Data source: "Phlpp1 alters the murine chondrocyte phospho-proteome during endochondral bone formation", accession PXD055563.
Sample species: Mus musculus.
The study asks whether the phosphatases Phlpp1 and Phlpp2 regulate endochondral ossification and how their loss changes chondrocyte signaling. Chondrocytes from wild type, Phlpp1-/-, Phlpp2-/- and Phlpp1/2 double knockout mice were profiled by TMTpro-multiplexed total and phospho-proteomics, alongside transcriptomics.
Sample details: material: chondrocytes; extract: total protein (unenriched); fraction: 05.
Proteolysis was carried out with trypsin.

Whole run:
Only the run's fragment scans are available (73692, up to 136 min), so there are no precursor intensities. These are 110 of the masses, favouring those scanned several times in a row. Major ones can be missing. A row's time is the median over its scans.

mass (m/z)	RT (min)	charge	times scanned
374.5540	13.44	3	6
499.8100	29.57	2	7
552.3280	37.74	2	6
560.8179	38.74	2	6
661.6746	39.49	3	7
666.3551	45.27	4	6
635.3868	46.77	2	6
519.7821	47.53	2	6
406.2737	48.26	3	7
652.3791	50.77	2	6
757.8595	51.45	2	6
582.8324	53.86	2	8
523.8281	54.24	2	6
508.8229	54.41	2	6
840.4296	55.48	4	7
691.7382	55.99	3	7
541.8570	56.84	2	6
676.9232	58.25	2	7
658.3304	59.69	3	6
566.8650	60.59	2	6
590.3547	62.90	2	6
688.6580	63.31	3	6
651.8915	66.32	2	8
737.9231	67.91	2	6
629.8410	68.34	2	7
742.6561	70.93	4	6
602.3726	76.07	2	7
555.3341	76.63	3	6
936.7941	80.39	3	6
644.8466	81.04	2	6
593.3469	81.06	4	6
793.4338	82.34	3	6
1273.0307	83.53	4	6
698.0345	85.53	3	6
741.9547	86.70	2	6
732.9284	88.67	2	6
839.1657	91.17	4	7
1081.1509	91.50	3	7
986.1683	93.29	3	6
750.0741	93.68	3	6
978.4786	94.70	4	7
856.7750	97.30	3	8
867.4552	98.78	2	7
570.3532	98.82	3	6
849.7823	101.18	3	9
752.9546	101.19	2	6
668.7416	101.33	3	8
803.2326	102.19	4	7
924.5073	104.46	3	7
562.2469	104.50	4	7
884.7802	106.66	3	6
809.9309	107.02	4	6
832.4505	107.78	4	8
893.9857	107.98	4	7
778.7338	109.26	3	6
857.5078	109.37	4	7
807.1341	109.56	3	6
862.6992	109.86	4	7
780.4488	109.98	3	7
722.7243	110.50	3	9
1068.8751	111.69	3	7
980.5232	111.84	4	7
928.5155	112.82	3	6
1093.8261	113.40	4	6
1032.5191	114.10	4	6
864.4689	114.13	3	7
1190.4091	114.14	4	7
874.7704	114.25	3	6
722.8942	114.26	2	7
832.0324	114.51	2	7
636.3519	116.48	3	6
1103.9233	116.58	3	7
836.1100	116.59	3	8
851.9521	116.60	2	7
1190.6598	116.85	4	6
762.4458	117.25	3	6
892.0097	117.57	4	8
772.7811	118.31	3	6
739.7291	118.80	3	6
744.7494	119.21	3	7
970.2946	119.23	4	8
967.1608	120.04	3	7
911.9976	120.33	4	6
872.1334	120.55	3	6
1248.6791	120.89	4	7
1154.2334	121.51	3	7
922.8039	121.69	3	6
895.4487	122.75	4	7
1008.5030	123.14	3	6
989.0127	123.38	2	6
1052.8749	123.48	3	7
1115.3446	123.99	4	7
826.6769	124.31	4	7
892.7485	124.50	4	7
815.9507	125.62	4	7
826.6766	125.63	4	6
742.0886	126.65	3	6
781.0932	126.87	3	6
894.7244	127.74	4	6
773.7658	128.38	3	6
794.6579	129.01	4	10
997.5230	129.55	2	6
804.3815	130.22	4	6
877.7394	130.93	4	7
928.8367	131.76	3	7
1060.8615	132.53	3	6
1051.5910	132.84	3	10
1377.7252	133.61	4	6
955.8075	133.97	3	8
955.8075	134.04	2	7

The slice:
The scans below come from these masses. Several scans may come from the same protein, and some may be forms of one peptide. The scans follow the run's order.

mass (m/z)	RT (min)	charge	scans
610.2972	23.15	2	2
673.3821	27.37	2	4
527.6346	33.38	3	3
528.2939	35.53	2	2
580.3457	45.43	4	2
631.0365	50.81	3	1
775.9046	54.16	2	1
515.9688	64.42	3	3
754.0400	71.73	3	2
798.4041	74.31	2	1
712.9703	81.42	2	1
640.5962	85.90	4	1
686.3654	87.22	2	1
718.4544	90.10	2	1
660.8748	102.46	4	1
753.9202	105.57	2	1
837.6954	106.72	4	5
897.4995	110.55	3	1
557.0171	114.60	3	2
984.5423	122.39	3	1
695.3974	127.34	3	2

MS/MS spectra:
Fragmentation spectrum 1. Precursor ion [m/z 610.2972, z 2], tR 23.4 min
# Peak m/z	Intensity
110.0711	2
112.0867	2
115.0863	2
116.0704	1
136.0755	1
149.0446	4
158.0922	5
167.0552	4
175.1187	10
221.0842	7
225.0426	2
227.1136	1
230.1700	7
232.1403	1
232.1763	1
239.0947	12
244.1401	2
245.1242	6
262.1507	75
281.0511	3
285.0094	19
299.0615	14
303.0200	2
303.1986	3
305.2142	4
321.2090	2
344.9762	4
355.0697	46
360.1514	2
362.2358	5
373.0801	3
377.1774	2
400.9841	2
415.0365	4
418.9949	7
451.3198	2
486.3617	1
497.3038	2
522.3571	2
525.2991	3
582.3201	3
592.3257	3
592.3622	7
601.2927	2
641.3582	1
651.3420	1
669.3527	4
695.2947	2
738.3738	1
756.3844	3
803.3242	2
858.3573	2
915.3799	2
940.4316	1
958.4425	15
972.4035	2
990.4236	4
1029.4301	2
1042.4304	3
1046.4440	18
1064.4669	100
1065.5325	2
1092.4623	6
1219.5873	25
Peak labels:
* 112.09 = imm(R-NH3)
* 136.08 = imm(Y)
* 158.09 = y1-NH3
* 175.12 = y1
* 244.14 = y2-H2O
* 245.12 = y2-NH3
* 262.15 = y2
* 305.21 = tag ion
* 360.15 = y3-NH3
* 362.24 = b1
* 377.18 = y3
* 497.30 = a2
* 525.30 = b2
* 582.32 = b3
* 601.29 = precursor-H2O++
* 641.36 = a4
* 651.34 = b4-H2O
* 669.35 = b4
* 695.29 = y7
* 738.37 = b5-H2O
* 756.38 = b5
* 858.36 = y8
* 940.43 = b7-H2O
* 958.44 = b7
* 1219.59 = precursor
Hits:
- [TMTpro]-GYGSSSDSR: 99%

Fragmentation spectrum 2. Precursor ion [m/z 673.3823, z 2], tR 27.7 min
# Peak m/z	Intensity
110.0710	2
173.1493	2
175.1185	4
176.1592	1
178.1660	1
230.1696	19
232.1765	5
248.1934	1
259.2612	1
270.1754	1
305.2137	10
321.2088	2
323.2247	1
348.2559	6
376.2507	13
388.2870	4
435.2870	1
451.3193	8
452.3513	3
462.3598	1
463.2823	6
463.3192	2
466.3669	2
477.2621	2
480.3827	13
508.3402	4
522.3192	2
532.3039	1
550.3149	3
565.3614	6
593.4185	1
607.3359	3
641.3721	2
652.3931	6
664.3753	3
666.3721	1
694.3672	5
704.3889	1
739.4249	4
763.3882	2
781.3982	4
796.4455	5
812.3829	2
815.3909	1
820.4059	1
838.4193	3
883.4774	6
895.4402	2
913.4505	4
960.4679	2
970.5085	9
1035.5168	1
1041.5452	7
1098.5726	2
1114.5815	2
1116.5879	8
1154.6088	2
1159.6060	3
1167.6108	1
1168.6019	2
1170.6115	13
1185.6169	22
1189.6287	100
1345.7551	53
Peak labels:
* 305.21 = tag ion
* 451.32 = y1
* 565.36 = y2
* 607.34 = b3
* 652.39 = y3
* 664.38 = precursor-H2O++
* 666.37 = a4
* 694.37 = b4
* 739.42 = y4
* 763.39 = b5-H2O
* 781.40 = b5
* 895.44 = b6
* 1345.76 = precursor
Hits:
- [TMTpro]-TNSSSNK[TMTpro]: 45%
- another sequence or form: 55%

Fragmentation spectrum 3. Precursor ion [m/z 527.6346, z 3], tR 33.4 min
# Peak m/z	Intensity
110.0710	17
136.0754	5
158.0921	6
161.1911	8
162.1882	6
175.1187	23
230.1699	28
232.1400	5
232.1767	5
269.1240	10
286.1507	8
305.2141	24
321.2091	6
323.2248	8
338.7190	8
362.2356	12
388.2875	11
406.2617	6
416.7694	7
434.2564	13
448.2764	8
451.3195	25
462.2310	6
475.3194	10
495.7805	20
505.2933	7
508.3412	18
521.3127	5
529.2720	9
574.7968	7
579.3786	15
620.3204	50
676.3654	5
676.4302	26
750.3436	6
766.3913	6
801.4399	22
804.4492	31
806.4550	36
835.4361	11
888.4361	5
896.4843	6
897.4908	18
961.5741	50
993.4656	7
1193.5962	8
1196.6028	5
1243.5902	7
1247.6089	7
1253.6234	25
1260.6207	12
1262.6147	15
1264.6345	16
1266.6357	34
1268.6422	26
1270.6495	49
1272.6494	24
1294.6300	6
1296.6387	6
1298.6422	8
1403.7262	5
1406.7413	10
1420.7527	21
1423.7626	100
Peak labels:
* 305.21 = tag ion
* 338.72 = y4++
* 406.26 = a1
* 416.77 = y5++
* 434.26 = b1
* 451.32 = y1
* 505.29 = b2
* 508.34 = y2
* 579.38 = y3
* 620.32 = b3
* 676.43 = y4
* 888.44 = b5-NH3
* 961.57 = y6
Hits:
- [TMTpro]-EADERPAGK[TMTpro]: 99%

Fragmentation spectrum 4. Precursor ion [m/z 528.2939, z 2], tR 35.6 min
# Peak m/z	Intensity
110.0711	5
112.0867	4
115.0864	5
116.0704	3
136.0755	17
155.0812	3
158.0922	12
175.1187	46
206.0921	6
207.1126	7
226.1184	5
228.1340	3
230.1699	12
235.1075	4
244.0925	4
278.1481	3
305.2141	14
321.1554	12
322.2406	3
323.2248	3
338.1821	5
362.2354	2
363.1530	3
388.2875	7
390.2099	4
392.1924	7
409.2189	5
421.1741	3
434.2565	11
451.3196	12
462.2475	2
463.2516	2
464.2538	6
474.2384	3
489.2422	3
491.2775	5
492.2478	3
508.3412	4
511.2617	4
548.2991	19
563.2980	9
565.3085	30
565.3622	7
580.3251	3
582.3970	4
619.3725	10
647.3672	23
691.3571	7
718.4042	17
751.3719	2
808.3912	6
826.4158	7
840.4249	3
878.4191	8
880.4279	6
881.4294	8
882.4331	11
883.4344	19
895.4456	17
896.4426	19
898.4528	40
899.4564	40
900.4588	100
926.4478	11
Peak labels:
* 112.09 = imm(R-NH3)
* 136.08 = imm(Y)
* 158.09 = y1-NH3
* 175.12 = y1
* 228.13 = int(GVA)
* 305.21 = tag ion
* 321.16 = y2-NH3
* 338.18 = y2
* 362.24 = b1
* 392.19 = y3-NH3
* 409.22 = y3
* 491.28 = b2
* 548.30 = b3
* 565.31 = y5
* 619.37 = a4
* 647.37 = b4
* 718.40 = b5
Hits:
- [TMTpro]-GEGVAYR: 99%

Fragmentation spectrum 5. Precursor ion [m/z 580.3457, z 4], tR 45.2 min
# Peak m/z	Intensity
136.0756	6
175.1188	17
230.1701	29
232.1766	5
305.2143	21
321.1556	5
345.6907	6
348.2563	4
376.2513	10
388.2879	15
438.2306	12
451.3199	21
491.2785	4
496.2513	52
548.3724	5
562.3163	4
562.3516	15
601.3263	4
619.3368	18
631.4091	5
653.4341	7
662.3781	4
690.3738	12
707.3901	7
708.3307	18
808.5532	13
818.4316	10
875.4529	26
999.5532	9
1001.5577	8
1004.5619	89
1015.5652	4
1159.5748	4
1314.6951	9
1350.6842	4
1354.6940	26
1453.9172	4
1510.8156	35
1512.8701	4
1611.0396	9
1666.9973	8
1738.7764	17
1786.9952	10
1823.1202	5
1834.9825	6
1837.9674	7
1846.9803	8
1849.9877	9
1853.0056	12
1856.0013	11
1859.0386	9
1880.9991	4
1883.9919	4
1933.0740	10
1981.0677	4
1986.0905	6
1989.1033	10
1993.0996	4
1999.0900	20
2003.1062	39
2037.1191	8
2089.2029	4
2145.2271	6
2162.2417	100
Peak labels:
* 136.08 = imm(Y)
* 175.12 = y1
* 305.21 = tag ion
* 321.16 = y2-NH3
* 348.26 = a1
* 376.25 = b1
* 496.25 = y4
* 707.39 = y10++
* 708.33 = y6
* 808.55 = b2
* 1314.70 = y9
* 1510.82 = y11
* 1611.04 = b7
* 1823.12 = b9
Hits:
- [TMTpro]-AK[TMTpro]PVSSK[TMTpro]PDSAYR: 99%

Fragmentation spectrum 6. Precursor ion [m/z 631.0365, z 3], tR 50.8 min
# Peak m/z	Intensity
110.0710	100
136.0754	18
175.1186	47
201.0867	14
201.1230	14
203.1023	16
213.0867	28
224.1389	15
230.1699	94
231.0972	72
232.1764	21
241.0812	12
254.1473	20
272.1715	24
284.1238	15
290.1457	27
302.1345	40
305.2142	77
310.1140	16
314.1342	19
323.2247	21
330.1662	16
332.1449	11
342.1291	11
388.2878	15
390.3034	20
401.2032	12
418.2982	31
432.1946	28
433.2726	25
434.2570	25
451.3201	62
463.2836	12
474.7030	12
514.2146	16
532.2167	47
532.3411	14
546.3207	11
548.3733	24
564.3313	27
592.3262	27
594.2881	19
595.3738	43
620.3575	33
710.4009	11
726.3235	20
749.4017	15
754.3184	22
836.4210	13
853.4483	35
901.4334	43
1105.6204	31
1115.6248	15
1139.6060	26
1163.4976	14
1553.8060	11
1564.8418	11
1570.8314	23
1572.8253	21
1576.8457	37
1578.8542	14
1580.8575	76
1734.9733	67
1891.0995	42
Peak labels:
* 305.21 = tag ion
* 390.30 = a1
* 418.30 = b1
* 451.32 = y1
* 595.37 = y3
* 620.36 = b3
* 710.40 = y4
* 749.40 = b4
* 1891.10 = precursor
Hits:
- [TMTpro]-LSDEK[TMTpro]DSGK[TMTpro]: 90%

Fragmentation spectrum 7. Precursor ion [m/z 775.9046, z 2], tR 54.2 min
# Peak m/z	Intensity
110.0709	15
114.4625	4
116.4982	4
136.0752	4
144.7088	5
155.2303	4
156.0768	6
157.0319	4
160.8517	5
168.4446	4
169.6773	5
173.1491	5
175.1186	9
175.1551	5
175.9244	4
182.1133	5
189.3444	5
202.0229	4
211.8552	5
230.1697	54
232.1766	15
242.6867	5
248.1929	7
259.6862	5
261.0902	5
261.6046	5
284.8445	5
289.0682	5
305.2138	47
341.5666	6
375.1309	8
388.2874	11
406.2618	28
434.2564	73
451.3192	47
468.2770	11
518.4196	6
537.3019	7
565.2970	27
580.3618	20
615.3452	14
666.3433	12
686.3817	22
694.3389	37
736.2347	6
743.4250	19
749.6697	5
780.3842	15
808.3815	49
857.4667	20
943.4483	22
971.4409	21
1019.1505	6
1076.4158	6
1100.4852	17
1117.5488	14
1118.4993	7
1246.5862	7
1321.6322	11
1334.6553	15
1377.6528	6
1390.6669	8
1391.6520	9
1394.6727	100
Peak labels:
* 136.08 = imm(Y)
* 261.09 = int(ME)
* 305.21 = tag ion
* 375.13 = int(MEN)
* 406.26 = a1
* 434.26 = b1
* 451.32 = y1
* 537.30 = a2
* 565.30 = b2
* 580.36 = y2
* 666.34 = a3
* 694.34 = b3
* 743.43 = y3
* 780.38 = a4
* 808.38 = b4
* 857.47 = y4
* 943.45 = a5
* 971.44 = b5
* 1100.49 = b6
* 1117.55 = y6
Hits:
- [TMTpro]-EMENYEK[TMTpro]: 99%

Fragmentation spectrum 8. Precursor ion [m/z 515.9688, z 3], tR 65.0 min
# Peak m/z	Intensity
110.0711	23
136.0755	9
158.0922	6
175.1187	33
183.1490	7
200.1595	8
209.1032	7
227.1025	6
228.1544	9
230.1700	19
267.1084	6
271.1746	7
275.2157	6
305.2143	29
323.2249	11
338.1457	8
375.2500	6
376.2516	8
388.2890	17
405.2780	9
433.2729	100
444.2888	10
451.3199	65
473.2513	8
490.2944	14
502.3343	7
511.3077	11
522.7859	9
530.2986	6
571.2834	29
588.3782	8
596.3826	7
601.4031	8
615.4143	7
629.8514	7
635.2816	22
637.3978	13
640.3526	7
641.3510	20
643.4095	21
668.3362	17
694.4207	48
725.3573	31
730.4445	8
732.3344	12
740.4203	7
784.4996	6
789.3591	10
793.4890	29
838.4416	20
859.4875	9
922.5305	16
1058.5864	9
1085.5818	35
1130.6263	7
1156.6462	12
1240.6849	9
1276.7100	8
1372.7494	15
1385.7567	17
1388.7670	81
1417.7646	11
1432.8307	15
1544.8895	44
Peak labels:
* 158.09 = y1-NH3
* 175.12 = y1
* 271.17 = y2-NH3
* 305.21 = tag ion
* 473.25 = b5++
* 502.33 = y4
* 522.79 = b6++
* 601.40 = y5
* 629.85 = b8++
* 730.44 = y6
* 859.49 = y7
* 1085.58 = y9
* 1240.68 = b8-H2O
Hits:
- [TMTpro]-RPEEEVLTLR: 90%

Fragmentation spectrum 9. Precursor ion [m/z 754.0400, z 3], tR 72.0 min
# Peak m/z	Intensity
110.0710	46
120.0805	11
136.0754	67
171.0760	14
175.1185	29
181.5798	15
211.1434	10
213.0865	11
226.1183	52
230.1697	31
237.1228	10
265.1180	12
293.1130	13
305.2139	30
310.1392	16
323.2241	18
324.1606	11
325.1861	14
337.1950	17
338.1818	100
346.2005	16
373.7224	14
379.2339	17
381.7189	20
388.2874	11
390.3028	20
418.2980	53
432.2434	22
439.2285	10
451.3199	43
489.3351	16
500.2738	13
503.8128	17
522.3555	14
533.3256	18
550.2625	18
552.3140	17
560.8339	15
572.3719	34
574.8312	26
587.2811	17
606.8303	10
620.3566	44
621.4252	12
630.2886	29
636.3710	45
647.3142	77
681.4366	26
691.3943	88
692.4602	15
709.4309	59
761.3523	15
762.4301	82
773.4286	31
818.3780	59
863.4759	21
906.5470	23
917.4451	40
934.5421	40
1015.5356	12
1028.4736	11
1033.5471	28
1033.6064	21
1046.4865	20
Peak labels:
* 136.08 = imm(Y)
* 175.12 = y1
* 213.09 = int(PD)
* 237.12 = int(TY-CO)
* 265.12 = int(TY)
* 293.11 = int(YE)
* 305.21 = tag ion
* 310.14 = int(PPD)
* 324.16 = y5++
* 338.18 = y2
* 390.30 = a1
* 418.30 = b1
* 533.33 = b2
* 550.26 = y4
* 620.36 = b3
* 630.29 = y5-NH3
* 647.31 = y5
* 691.39 = b4
* 761.35 = y6
* 762.43 = b5
* 818.38 = y7
* 863.48 = b6
* 917.45 = y8
* 1028.47 = y9-H2O
* 1033.55 = b8-H2O
* 1046.49 = y9
Hits:
- [TMTpro]-IDSAATSTYEVGNPPDYR: 99%

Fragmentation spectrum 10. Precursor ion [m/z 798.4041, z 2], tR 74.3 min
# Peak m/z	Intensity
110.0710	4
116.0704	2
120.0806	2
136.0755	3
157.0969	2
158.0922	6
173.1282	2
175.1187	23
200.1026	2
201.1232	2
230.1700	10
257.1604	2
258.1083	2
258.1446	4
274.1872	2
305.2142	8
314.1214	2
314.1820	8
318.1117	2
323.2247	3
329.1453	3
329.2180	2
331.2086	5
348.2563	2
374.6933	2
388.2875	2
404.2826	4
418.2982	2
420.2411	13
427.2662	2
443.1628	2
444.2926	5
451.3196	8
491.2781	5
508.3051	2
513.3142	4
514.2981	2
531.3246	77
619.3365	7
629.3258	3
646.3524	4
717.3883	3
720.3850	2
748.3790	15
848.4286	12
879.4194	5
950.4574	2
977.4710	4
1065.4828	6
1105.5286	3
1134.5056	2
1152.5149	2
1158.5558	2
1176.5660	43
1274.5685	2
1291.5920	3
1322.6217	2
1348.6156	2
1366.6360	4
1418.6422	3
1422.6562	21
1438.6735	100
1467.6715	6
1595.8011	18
Peak labels:
* 157.10 = int(GV)
* 158.09 = y1-NH3
* 173.13 = int(SL-CO)
* 175.12 = y1
* 200.10 = int(AQ)
* 201.12 = int(SL)
* 257.16 = y2-NH3
* 258.11 = int(QE)
* 258.14 = int(SLG)
* 274.19 = y2
* 305.21 = tag ion
* 314.18 = y3-NH3
* 318.11 = int(MAD)
* 329.15 = int(AQE)
* 331.21 = y3
* 420.24 = b1
* 427.27 = y4-NH3
* 444.29 = y4
* 491.28 = b2
* 513.31 = y5-H2O
* 514.30 = y5-NH3
* 531.32 = y5
* 619.34 = b3
* 629.33 = y6-NH3
* 646.35 = y6
* 717.39 = y7
* 720.39 = a4
* 748.38 = b4
* 848.43 = y8
* 879.42 = b5
* 950.46 = b6
* 977.47 = y9
* 1065.48 = b7
* 1105.53 = y10
* 1134.51 = b8-H2O
* 1152.51 = b8
* 1158.56 = y11-H2O
* 1176.57 = y11
* 1322.62 = b10
* 1595.80 = precursor
Hits:
- [TMTpro]-DAQEMADSLGVR: 99%

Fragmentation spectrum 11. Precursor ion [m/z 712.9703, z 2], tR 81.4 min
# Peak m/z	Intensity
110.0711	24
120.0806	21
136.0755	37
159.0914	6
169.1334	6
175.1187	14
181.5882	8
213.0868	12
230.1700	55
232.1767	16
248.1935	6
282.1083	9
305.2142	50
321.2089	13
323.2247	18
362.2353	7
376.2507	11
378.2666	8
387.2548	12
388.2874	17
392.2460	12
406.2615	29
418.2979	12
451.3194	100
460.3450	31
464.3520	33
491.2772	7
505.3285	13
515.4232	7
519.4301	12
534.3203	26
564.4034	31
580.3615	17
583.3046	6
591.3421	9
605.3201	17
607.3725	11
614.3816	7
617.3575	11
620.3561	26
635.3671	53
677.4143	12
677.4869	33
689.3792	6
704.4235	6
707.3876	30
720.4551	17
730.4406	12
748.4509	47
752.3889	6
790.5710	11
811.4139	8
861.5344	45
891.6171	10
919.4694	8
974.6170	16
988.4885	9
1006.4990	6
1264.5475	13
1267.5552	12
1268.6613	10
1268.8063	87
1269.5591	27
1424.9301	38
Peak labels:
* 305.21 = tag ion
* 378.27 = a1
* 406.26 = b1
* 451.32 = y1
* 534.32 = b2
* 564.40 = y2
* 607.37 = a3
* 617.36 = b3-H2O
* 635.37 = b3
* 677.49 = y3
* 720.46 = a4
* 730.44 = b4-H2O
* 748.45 = b4
* 790.57 = y4
* 861.53 = b5
* 891.62 = y5
* 974.62 = b6
* 1424.93 = precursor
Hits:
- [TMTpro]-TQTILLK[TMTpro]: 95%

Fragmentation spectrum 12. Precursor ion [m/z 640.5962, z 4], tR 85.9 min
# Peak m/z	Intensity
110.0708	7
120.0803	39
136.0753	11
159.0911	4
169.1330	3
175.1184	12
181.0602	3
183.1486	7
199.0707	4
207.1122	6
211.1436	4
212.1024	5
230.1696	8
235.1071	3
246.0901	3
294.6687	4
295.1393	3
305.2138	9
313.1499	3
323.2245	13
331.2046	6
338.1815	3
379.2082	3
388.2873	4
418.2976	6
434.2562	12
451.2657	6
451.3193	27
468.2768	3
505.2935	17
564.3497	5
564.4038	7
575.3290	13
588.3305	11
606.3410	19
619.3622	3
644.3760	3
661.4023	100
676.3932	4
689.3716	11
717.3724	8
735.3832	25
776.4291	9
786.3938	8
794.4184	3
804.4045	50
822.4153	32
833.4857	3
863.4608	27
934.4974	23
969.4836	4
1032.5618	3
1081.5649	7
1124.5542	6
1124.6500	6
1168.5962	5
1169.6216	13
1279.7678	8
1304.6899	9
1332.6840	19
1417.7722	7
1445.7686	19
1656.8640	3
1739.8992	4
Peak labels:
* 110.07 = imm(H)
* 120.08 = imm(F)
* 136.08 = imm(Y)
* 175.12 = y1
* 295.14 = int(PNT-H2O)
* 305.21 = tag ion
* 313.15 = int(PNT)
* 379.21 = y3
* 575.33 = y5
* 689.37 = y6
* 1032.56 = b6
* 1169.62 = b7
* 1304.69 = a8
* 1332.68 = b8
* 1417.77 = a9
* 1445.77 = b9
* 1656.86 = b11
* 1739.90 = b12-H2O
Hits:
- [TMTpro]-VIEDRDHYIPNTLNPVFGR: 98%

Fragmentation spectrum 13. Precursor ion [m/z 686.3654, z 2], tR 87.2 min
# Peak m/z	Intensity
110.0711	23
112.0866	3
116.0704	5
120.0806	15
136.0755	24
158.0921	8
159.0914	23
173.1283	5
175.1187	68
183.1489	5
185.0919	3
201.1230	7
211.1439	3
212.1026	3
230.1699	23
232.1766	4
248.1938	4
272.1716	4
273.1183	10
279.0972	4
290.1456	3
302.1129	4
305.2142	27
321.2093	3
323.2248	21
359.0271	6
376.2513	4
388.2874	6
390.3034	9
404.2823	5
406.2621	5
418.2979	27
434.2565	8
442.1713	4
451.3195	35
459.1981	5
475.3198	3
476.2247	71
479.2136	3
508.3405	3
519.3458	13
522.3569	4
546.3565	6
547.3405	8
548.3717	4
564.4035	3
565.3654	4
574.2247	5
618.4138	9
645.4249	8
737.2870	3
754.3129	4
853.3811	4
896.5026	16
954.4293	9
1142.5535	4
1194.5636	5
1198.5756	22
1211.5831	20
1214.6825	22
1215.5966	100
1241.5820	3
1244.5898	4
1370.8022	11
Peak labels:
* 112.09 = imm(R-NH3)
* 136.08 = imm(Y)
* 158.09 = y1-NH3
* 159.09 = imm(W)
* 175.12 = y1
* 273.12 = y2-NH3
* 290.15 = y2
* 305.21 = tag ion
* 390.30 = a1
* 418.30 = b1
* 459.20 = y3-NH3
* 476.22 = y3
* 479.21 = int(TVYD)
* 519.35 = b2
* 574.22 = y4-NH3
* 618.41 = b3
* 737.29 = y5-NH3
* 754.31 = y5
* 853.38 = y6
* 896.50 = b5
* 954.43 = y7
Hits:
- [TMTpro]-LTVYDWDR: 99%

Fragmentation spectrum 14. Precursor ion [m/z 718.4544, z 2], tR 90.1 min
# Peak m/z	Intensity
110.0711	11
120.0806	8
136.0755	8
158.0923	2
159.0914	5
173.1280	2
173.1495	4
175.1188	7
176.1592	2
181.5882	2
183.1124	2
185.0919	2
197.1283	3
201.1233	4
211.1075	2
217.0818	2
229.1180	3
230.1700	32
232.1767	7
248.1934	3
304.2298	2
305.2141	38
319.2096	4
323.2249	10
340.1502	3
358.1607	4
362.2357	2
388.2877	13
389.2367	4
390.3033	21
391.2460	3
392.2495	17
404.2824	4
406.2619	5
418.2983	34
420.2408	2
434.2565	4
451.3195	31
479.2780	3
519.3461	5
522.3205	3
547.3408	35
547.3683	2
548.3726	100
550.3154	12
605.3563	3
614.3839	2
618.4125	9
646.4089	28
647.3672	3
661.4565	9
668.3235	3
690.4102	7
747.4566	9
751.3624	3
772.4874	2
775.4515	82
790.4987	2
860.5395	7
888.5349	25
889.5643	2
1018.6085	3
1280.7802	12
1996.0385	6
Peak labels:
* 201.12 = int(EV-CO)
* 211.11 = int(EV-H2O)
* 229.12 = int(EV)
* 305.21 = tag ion
* 340.15 = int(EVE-H2O)
* 358.16 = int(EVE)
* 390.30 = a1
* 418.30 = b1
* 451.32 = y1
* 519.35 = a2
* 547.34 = b2
* 548.37 = y2
* 618.41 = a3
* 646.41 = b3
* 661.46 = y3
* 747.46 = a4
* 772.49 = y4-H2O
* 775.45 = b4
* 790.50 = y4
* 860.54 = a5
* 888.53 = b5
* 889.56 = y5
* 1018.61 = y6
Hits:
- [TMTpro]-IEVEIPK[TMTpro]: 99%

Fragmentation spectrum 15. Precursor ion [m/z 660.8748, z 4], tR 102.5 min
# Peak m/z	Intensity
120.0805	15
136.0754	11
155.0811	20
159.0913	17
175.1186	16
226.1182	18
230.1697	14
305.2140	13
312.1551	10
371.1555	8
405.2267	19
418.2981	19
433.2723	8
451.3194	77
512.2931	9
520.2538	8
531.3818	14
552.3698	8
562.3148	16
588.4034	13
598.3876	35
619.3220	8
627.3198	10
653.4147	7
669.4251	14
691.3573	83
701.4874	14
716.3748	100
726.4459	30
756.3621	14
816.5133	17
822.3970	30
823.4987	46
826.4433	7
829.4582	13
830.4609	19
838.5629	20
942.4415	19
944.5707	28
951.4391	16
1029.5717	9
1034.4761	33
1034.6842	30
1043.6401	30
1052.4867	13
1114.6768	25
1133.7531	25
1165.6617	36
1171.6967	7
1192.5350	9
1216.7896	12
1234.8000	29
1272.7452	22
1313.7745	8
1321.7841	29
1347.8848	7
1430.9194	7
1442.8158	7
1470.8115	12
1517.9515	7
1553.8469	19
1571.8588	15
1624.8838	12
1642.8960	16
Peak labels:
* 136.08 = imm(Y)
* 159.09 = imm(W)
* 175.12 = y1
* 305.21 = tag ion
* 512.29 = y4
* 627.32 = y5
* 756.36 = y6
* 838.56 = b2
* 942.44 = y7
* 1034.68 = b4
* 1133.75 = b5
* 1192.54 = y9
* 1216.79 = b6-H2O
* 1234.80 = b6
* 1347.88 = b7
* 1430.92 = b8-H2O
* 1517.95 = b9-H2O
Hits:
- [TMTpro]-TK[TMTpro]PVVTLTSYWEDISHR: 90%

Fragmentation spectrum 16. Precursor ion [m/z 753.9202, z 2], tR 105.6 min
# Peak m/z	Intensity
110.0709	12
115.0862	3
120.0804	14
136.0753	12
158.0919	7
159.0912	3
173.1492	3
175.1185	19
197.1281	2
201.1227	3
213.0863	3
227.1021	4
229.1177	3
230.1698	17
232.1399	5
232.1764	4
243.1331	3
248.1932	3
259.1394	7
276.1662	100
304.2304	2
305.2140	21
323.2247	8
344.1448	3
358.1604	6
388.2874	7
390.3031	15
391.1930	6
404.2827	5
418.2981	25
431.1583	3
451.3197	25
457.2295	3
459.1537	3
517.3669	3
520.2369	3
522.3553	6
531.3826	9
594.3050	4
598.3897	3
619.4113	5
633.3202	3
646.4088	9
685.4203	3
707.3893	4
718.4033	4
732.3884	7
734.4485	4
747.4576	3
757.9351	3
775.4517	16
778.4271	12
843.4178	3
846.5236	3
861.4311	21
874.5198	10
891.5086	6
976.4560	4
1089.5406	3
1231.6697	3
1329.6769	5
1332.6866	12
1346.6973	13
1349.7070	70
Peak labels:
* 158.09 = y1-NH3
* 175.12 = y1
* 201.12 = int(ID-CO)
* 229.12 = int(ID)
* 243.13 = int(IE)
* 259.14 = y2-NH3
* 276.17 = y2
* 305.21 = tag ion
* 344.14 = int(DEV)
* 358.16 = int(IDE)
* 390.30 = a1
* 391.19 = y3
* 418.30 = b1
* 457.23 = int(IDEV)
* 520.24 = y4
* 531.38 = b2
* 633.32 = y5
* 646.41 = b3
* 732.39 = y6
* 747.46 = a4
* 775.45 = b4
* 843.42 = y7-H2O
* 846.52 = a5
* 861.43 = y7
* 874.52 = b5
* 976.46 = y8
* 1089.54 = y9
* 1231.67 = b8
Hits:
- [TMTpro]-LIDEVIEDTR: 99%

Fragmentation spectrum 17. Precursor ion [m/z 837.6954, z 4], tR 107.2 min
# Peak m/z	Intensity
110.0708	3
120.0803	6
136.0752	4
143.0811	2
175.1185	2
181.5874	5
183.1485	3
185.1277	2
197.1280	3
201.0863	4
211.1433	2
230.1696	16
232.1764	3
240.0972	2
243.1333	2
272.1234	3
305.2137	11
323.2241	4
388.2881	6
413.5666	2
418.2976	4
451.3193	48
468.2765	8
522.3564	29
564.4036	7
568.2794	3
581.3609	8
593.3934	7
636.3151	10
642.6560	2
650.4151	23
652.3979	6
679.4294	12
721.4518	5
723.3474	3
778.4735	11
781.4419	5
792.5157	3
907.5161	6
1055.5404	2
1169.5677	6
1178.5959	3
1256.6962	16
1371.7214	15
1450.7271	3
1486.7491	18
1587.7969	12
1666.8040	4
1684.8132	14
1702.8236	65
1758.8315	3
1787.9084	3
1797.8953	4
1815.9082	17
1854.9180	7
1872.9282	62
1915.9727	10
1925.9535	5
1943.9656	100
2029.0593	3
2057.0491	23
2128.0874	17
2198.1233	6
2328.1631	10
Peak labels:
* 143.08 = int(AA)
* 185.13 = int(AL)
* 201.09 = int(AE)
* 243.13 = int(EI)
* 272.12 = int(AAE)
* 305.21 = tag ion
* 451.32 = y1
* 522.36 = y2
* 593.39 = y3
* 636.32 = b3
* 650.42 = y4
* 721.45 = y5
* 723.35 = b4
* 778.47 = y6
* 907.52 = y7
* 1055.54 = b15-H2O++
* 1256.70 = b6
* 1371.72 = b7
* 1486.75 = b8
* 1587.80 = b9
* 1684.81 = b10-H2O
* 1702.82 = b10
* 1787.91 = a11
* 1797.90 = b11-H2O
* 1815.91 = b11
* 1854.92 = b12-H2O
* 1872.93 = b12
* 1915.97 = a13
* 1925.95 = b13-H2O
* 1943.97 = b13
* 2029.06 = a14
* 2057.05 = b14
* 2128.09 = b15
* 2328.16 = b17
Hits:
- [TMTpro]-SEDSTK[TMTpro]DDTDLGALAAEIEGAGAAK[TMTpro]: 99%

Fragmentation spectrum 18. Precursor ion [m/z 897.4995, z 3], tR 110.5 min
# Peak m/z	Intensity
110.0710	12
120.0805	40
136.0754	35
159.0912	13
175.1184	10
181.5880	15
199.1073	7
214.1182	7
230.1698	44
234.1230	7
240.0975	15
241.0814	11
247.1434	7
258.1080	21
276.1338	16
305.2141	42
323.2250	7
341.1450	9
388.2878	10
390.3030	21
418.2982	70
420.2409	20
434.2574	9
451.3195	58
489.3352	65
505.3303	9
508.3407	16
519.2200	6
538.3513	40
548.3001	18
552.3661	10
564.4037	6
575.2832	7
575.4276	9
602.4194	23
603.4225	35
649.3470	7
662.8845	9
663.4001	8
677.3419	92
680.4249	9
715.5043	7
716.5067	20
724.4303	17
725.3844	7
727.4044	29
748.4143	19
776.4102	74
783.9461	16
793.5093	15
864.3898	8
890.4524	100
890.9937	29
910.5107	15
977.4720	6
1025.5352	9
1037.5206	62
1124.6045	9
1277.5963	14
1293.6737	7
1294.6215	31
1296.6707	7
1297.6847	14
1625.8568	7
Peak labels:
* 159.09 = imm(W)
* 305.21 = tag ion
* 390.30 = a1
* 418.30 = b1
* 451.32 = y1
* 505.33 = b2
* 538.35 = y2
* 662.88 = b6++
* 724.43 = y3
* 727.40 = b7++
* 783.95 = b8++
* 890.99 = b10++
* 910.51 = y4
* 1025.54 = y5
* 1124.60 = y6
Hits:
- [TMTpro]-LSEK[TMTpro]EEEIVDWWSK[TMTpro]: 99%

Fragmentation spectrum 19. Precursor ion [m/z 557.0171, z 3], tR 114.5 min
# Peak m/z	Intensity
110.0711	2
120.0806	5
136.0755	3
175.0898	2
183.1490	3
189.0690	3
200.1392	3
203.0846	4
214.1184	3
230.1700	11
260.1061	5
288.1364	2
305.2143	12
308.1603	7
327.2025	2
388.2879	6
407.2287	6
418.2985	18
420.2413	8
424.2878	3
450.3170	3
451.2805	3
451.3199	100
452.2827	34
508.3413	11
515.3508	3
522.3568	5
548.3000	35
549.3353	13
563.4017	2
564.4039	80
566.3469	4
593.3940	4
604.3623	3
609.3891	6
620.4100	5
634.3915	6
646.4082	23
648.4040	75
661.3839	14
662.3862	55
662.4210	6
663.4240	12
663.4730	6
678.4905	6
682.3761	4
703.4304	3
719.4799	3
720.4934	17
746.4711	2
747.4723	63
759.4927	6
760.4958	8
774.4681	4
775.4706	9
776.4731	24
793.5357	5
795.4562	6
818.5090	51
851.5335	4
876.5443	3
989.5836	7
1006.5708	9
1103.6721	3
Peak labels:
* 120.08 = imm(F)
* 175.09 = int(AM-CO)
* 189.07 = int(MG)
* 203.08 = int(AM)
* 260.11 = int(AMG)
* 288.14 = int(MGV)
* 305.21 = tag ion
* 424.29 = a1
* 451.32 = y1
* 452.28 = b1
* 549.34 = b2
* 564.40 = y2
* 609.39 = y9++
* 620.41 = a3
* 648.40 = b3
* 663.47 = y3
* 719.48 = a4
* 720.49 = y4
* 747.47 = b4
* 818.51 = b5
* 851.53 = y5
* 1006.57 = b7
* 1103.67 = y8-NH3
Hits:
- [TMTpro]-FPVVAMGVLK[TMTpro]: 99%

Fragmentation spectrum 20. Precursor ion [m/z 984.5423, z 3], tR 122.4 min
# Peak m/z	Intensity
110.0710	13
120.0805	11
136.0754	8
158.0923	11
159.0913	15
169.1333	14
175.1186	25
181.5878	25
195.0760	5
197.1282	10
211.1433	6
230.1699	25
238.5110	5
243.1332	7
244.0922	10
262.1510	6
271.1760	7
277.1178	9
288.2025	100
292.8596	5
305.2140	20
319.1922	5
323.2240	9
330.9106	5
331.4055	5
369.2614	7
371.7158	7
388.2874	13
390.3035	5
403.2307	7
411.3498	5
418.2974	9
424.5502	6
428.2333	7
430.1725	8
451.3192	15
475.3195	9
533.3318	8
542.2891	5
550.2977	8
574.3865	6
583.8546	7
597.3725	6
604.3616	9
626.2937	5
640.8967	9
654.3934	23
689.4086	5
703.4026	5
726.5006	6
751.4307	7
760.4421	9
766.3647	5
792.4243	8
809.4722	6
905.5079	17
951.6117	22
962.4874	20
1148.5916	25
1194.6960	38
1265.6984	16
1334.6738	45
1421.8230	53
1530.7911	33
Peak labels:
* 120.08 = imm(F)
* 158.09 = y1-NH3
* 159.09 = imm(W)
* 169.13 = int(PV-CO)
* 175.12 = y1
* 197.13 = int(PV)
* 243.13 = int(EL)
* 244.09 = int(NE)
* 271.18 = y2-NH3
* 277.12 = int(EF)
* 288.20 = y2
* 305.21 = tag ion
* 369.26 = b1++
* 403.23 = y3
* 430.17 = int(WNE)
* 533.33 = b4++
* 550.30 = y4
* 626.29 = int(PVWNE)
* 654.39 = b6++
* 751.43 = b8-NH3++
* 792.42 = y6
* 809.47 = b9++
* 905.51 = y7
* 951.61 = b3
* 1148.59 = y9
* 1194.70 = b5
* 1334.67 = y10
* 1421.82 = b7
* 1530.79 = y12
Hits:
- [TMTpro]-K[TMTpro]VDNELNPVWNEILEFDLR: 99%

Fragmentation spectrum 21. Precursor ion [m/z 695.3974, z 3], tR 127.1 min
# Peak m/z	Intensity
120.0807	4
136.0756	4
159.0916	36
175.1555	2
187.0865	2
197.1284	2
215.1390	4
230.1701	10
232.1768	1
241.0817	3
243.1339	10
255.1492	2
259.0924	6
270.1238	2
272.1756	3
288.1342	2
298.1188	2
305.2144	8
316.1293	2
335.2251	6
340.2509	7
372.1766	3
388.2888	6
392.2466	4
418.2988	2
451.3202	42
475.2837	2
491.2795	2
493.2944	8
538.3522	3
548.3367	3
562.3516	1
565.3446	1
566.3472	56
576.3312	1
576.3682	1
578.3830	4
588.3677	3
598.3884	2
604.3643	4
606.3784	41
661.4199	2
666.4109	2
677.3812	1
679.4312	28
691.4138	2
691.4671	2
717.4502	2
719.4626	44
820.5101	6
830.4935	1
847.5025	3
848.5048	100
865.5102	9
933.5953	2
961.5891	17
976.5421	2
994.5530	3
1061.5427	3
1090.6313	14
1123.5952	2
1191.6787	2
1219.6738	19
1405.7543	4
Peak labels:
* 159.09 = imm(W)
* 197.13 = int(TL-H2O)
* 215.14 = int(TL)
* 241.08 = int(EE-H2O)
* 243.13 = int(LE)
* 259.09 = int(EE)
* 288.13 = int(EW-CO)
* 298.12 = int(EW-H2O)
* 305.21 = tag ion
* 316.13 = int(EW)
* 372.18 = int(EIE)
* 392.25 = b1
* 451.32 = y1
* 475.28 = b2-H2O
* 493.29 = b2
* 548.34 = y2-H2O
* 566.35 = y2
* 578.38 = a3
* 588.37 = b3-H2O
* 606.38 = b3
* 661.42 = y3-H2O
* 679.43 = y3
* 691.47 = a4
* 719.46 = b4
* 820.51 = a5
* 830.49 = b5-H2O
* 847.50 = y4-H2O
* 848.50 = b5
* 865.51 = y4
* 933.60 = a6
* 961.59 = b6
* 976.54 = y5-H2O
* 994.55 = y5
* 1090.63 = b7
* 1123.60 = y6
* 1191.68 = a8
* 1219.67 = b8
* 1405.75 = b9
Hits:
- [TMTpro]-STLLEIEEWLDK[TMTpro]: 99%

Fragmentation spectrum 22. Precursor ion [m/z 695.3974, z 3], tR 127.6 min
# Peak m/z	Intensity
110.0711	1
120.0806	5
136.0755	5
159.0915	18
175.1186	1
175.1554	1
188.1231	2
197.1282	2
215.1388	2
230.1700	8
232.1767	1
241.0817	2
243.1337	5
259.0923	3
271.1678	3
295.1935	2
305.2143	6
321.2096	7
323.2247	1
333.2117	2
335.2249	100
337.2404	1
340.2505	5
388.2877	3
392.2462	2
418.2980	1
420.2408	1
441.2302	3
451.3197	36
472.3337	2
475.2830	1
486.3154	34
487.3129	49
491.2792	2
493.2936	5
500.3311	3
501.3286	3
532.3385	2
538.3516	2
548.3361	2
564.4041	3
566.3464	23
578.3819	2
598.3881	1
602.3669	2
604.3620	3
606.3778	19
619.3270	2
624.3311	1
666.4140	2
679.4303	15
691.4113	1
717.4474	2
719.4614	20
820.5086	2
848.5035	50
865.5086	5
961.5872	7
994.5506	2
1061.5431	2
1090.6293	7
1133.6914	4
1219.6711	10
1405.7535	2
Same precursor as scan 21 and at about the same time. The peaks in common include scan 21's b7, b8, b9, y1, y2, y3, y4 and y5.
Peak labels:
* 159.09 = imm(W)
* 197.13 = int(TL-H2O)
* 215.14 = int(TL)
* 241.08 = int(EE-H2O)
* 243.13 = int(LE)
* 259.09 = int(EE)
* 305.21 = tag ion
* 392.25 = b1
* 451.32 = y1
* 475.28 = b2-H2O
* 493.29 = b2
* 548.34 = y2-H2O
* 566.35 = y2
* 578.38 = a3
* 606.38 = b3
* 679.43 = y3
* 719.46 = b4
* 820.51 = a5
* 848.50 = b5
* 865.51 = y4
* 961.59 = b6
* 994.55 = y5
* 1090.63 = b7
* 1219.67 = b8
* 1405.75 = b9
Hits:
- [TMTpro]-STLLEIEEWLDK[TMTpro]: 99%

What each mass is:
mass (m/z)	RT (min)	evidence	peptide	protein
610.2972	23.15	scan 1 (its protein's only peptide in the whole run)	[TMTpro]-GYGSSSDSR	Selenok (rests on one peptide)
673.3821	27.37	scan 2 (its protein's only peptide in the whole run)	[TMTpro]-TNSSSNK[TMTpro] (only a guess)	Krt39 (or a close relative), a contaminant, if the peptide is right (rests on one peptide)
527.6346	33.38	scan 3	[TMTpro]-EADERPAGK[TMTpro]	Myof
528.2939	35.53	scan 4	[TMTpro]-GEGVAYR	Myof (or a close relative)
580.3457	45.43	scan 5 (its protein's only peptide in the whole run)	[TMTpro]-AK[TMTpro]PVSSK[TMTpro]PDSAYR	Acsl3 (rests on one peptide)
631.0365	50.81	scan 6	[TMTpro]-LSDEK[TMTpro]DSGK[TMTpro]	Eif5b
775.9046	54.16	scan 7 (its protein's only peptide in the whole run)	[TMTpro]-EMENYEK[TMTpro]	Thoc7 (rests on one peptide)
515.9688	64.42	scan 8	[TMTpro]-RPEEEVLTLR	Eif5b
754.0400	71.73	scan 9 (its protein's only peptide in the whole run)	[TMTpro]-IDSAATSTYEVGNPPDYR	Acp1 (rests on one peptide)
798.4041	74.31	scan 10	[TMTpro]-DAQEMADSLGVR	Eif5b
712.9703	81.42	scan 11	[TMTpro]-TQTILLK[TMTpro]	Myof (or a close relative)
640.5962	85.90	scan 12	[TMTpro]-VIEDRDHYIPNTLNPVFGR	Myof
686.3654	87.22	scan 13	[TMTpro]-LTVYDWDR	Myof
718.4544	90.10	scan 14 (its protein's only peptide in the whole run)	[TMTpro]-IEVEIPK[TMTpro]	Leo1 (rests on one peptide)
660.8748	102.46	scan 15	[TMTpro]-TK[TMTpro]PVVTLTSYWEDISHR	Myof
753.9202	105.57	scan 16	[TMTpro]-LIDEVIEDTR	Myof
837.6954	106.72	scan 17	[TMTpro]-SEDSTK[TMTpro]DDTDLGALAAEIEGAGAAK[TMTpro]	Eif5b
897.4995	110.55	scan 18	[TMTpro]-LSEK[TMTpro]EEEIVDWWSK[TMTpro]	Myof
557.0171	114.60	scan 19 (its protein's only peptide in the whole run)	[TMTpro]-FPVVAMGVLK[TMTpro]	Nelfcd (rests on one peptide)
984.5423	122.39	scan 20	[TMTpro]-K[TMTpro]VDNELNPVWNEILEFDLR	Myof
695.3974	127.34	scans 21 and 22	[TMTpro]-STLLEIEEWLDK[TMTpro]	Myof

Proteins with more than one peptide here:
- Scans 3, 4, 11, 12, 13, 15, 16, 18, 20, 21 and 22: 10 peptides of Myoferlin (Myof, Q69ZN7). These scans cover residues 37-55, 440-447, 515-521, 624-640, 681-690, 736-747, 800-806, 1430-1443, 1573-1591 and 1964-1972 of its 2048 residues. 2 of the peptides could also come from a close relative.
- Scans 6, 8, 10 and 17: 4 peptides of Eukaryotic translation initiation factor 5B (Eif5b, Q05D44). These scans cover residues 9-33, 276-285, 565-573 and 1040-1051 of its 1216 residues.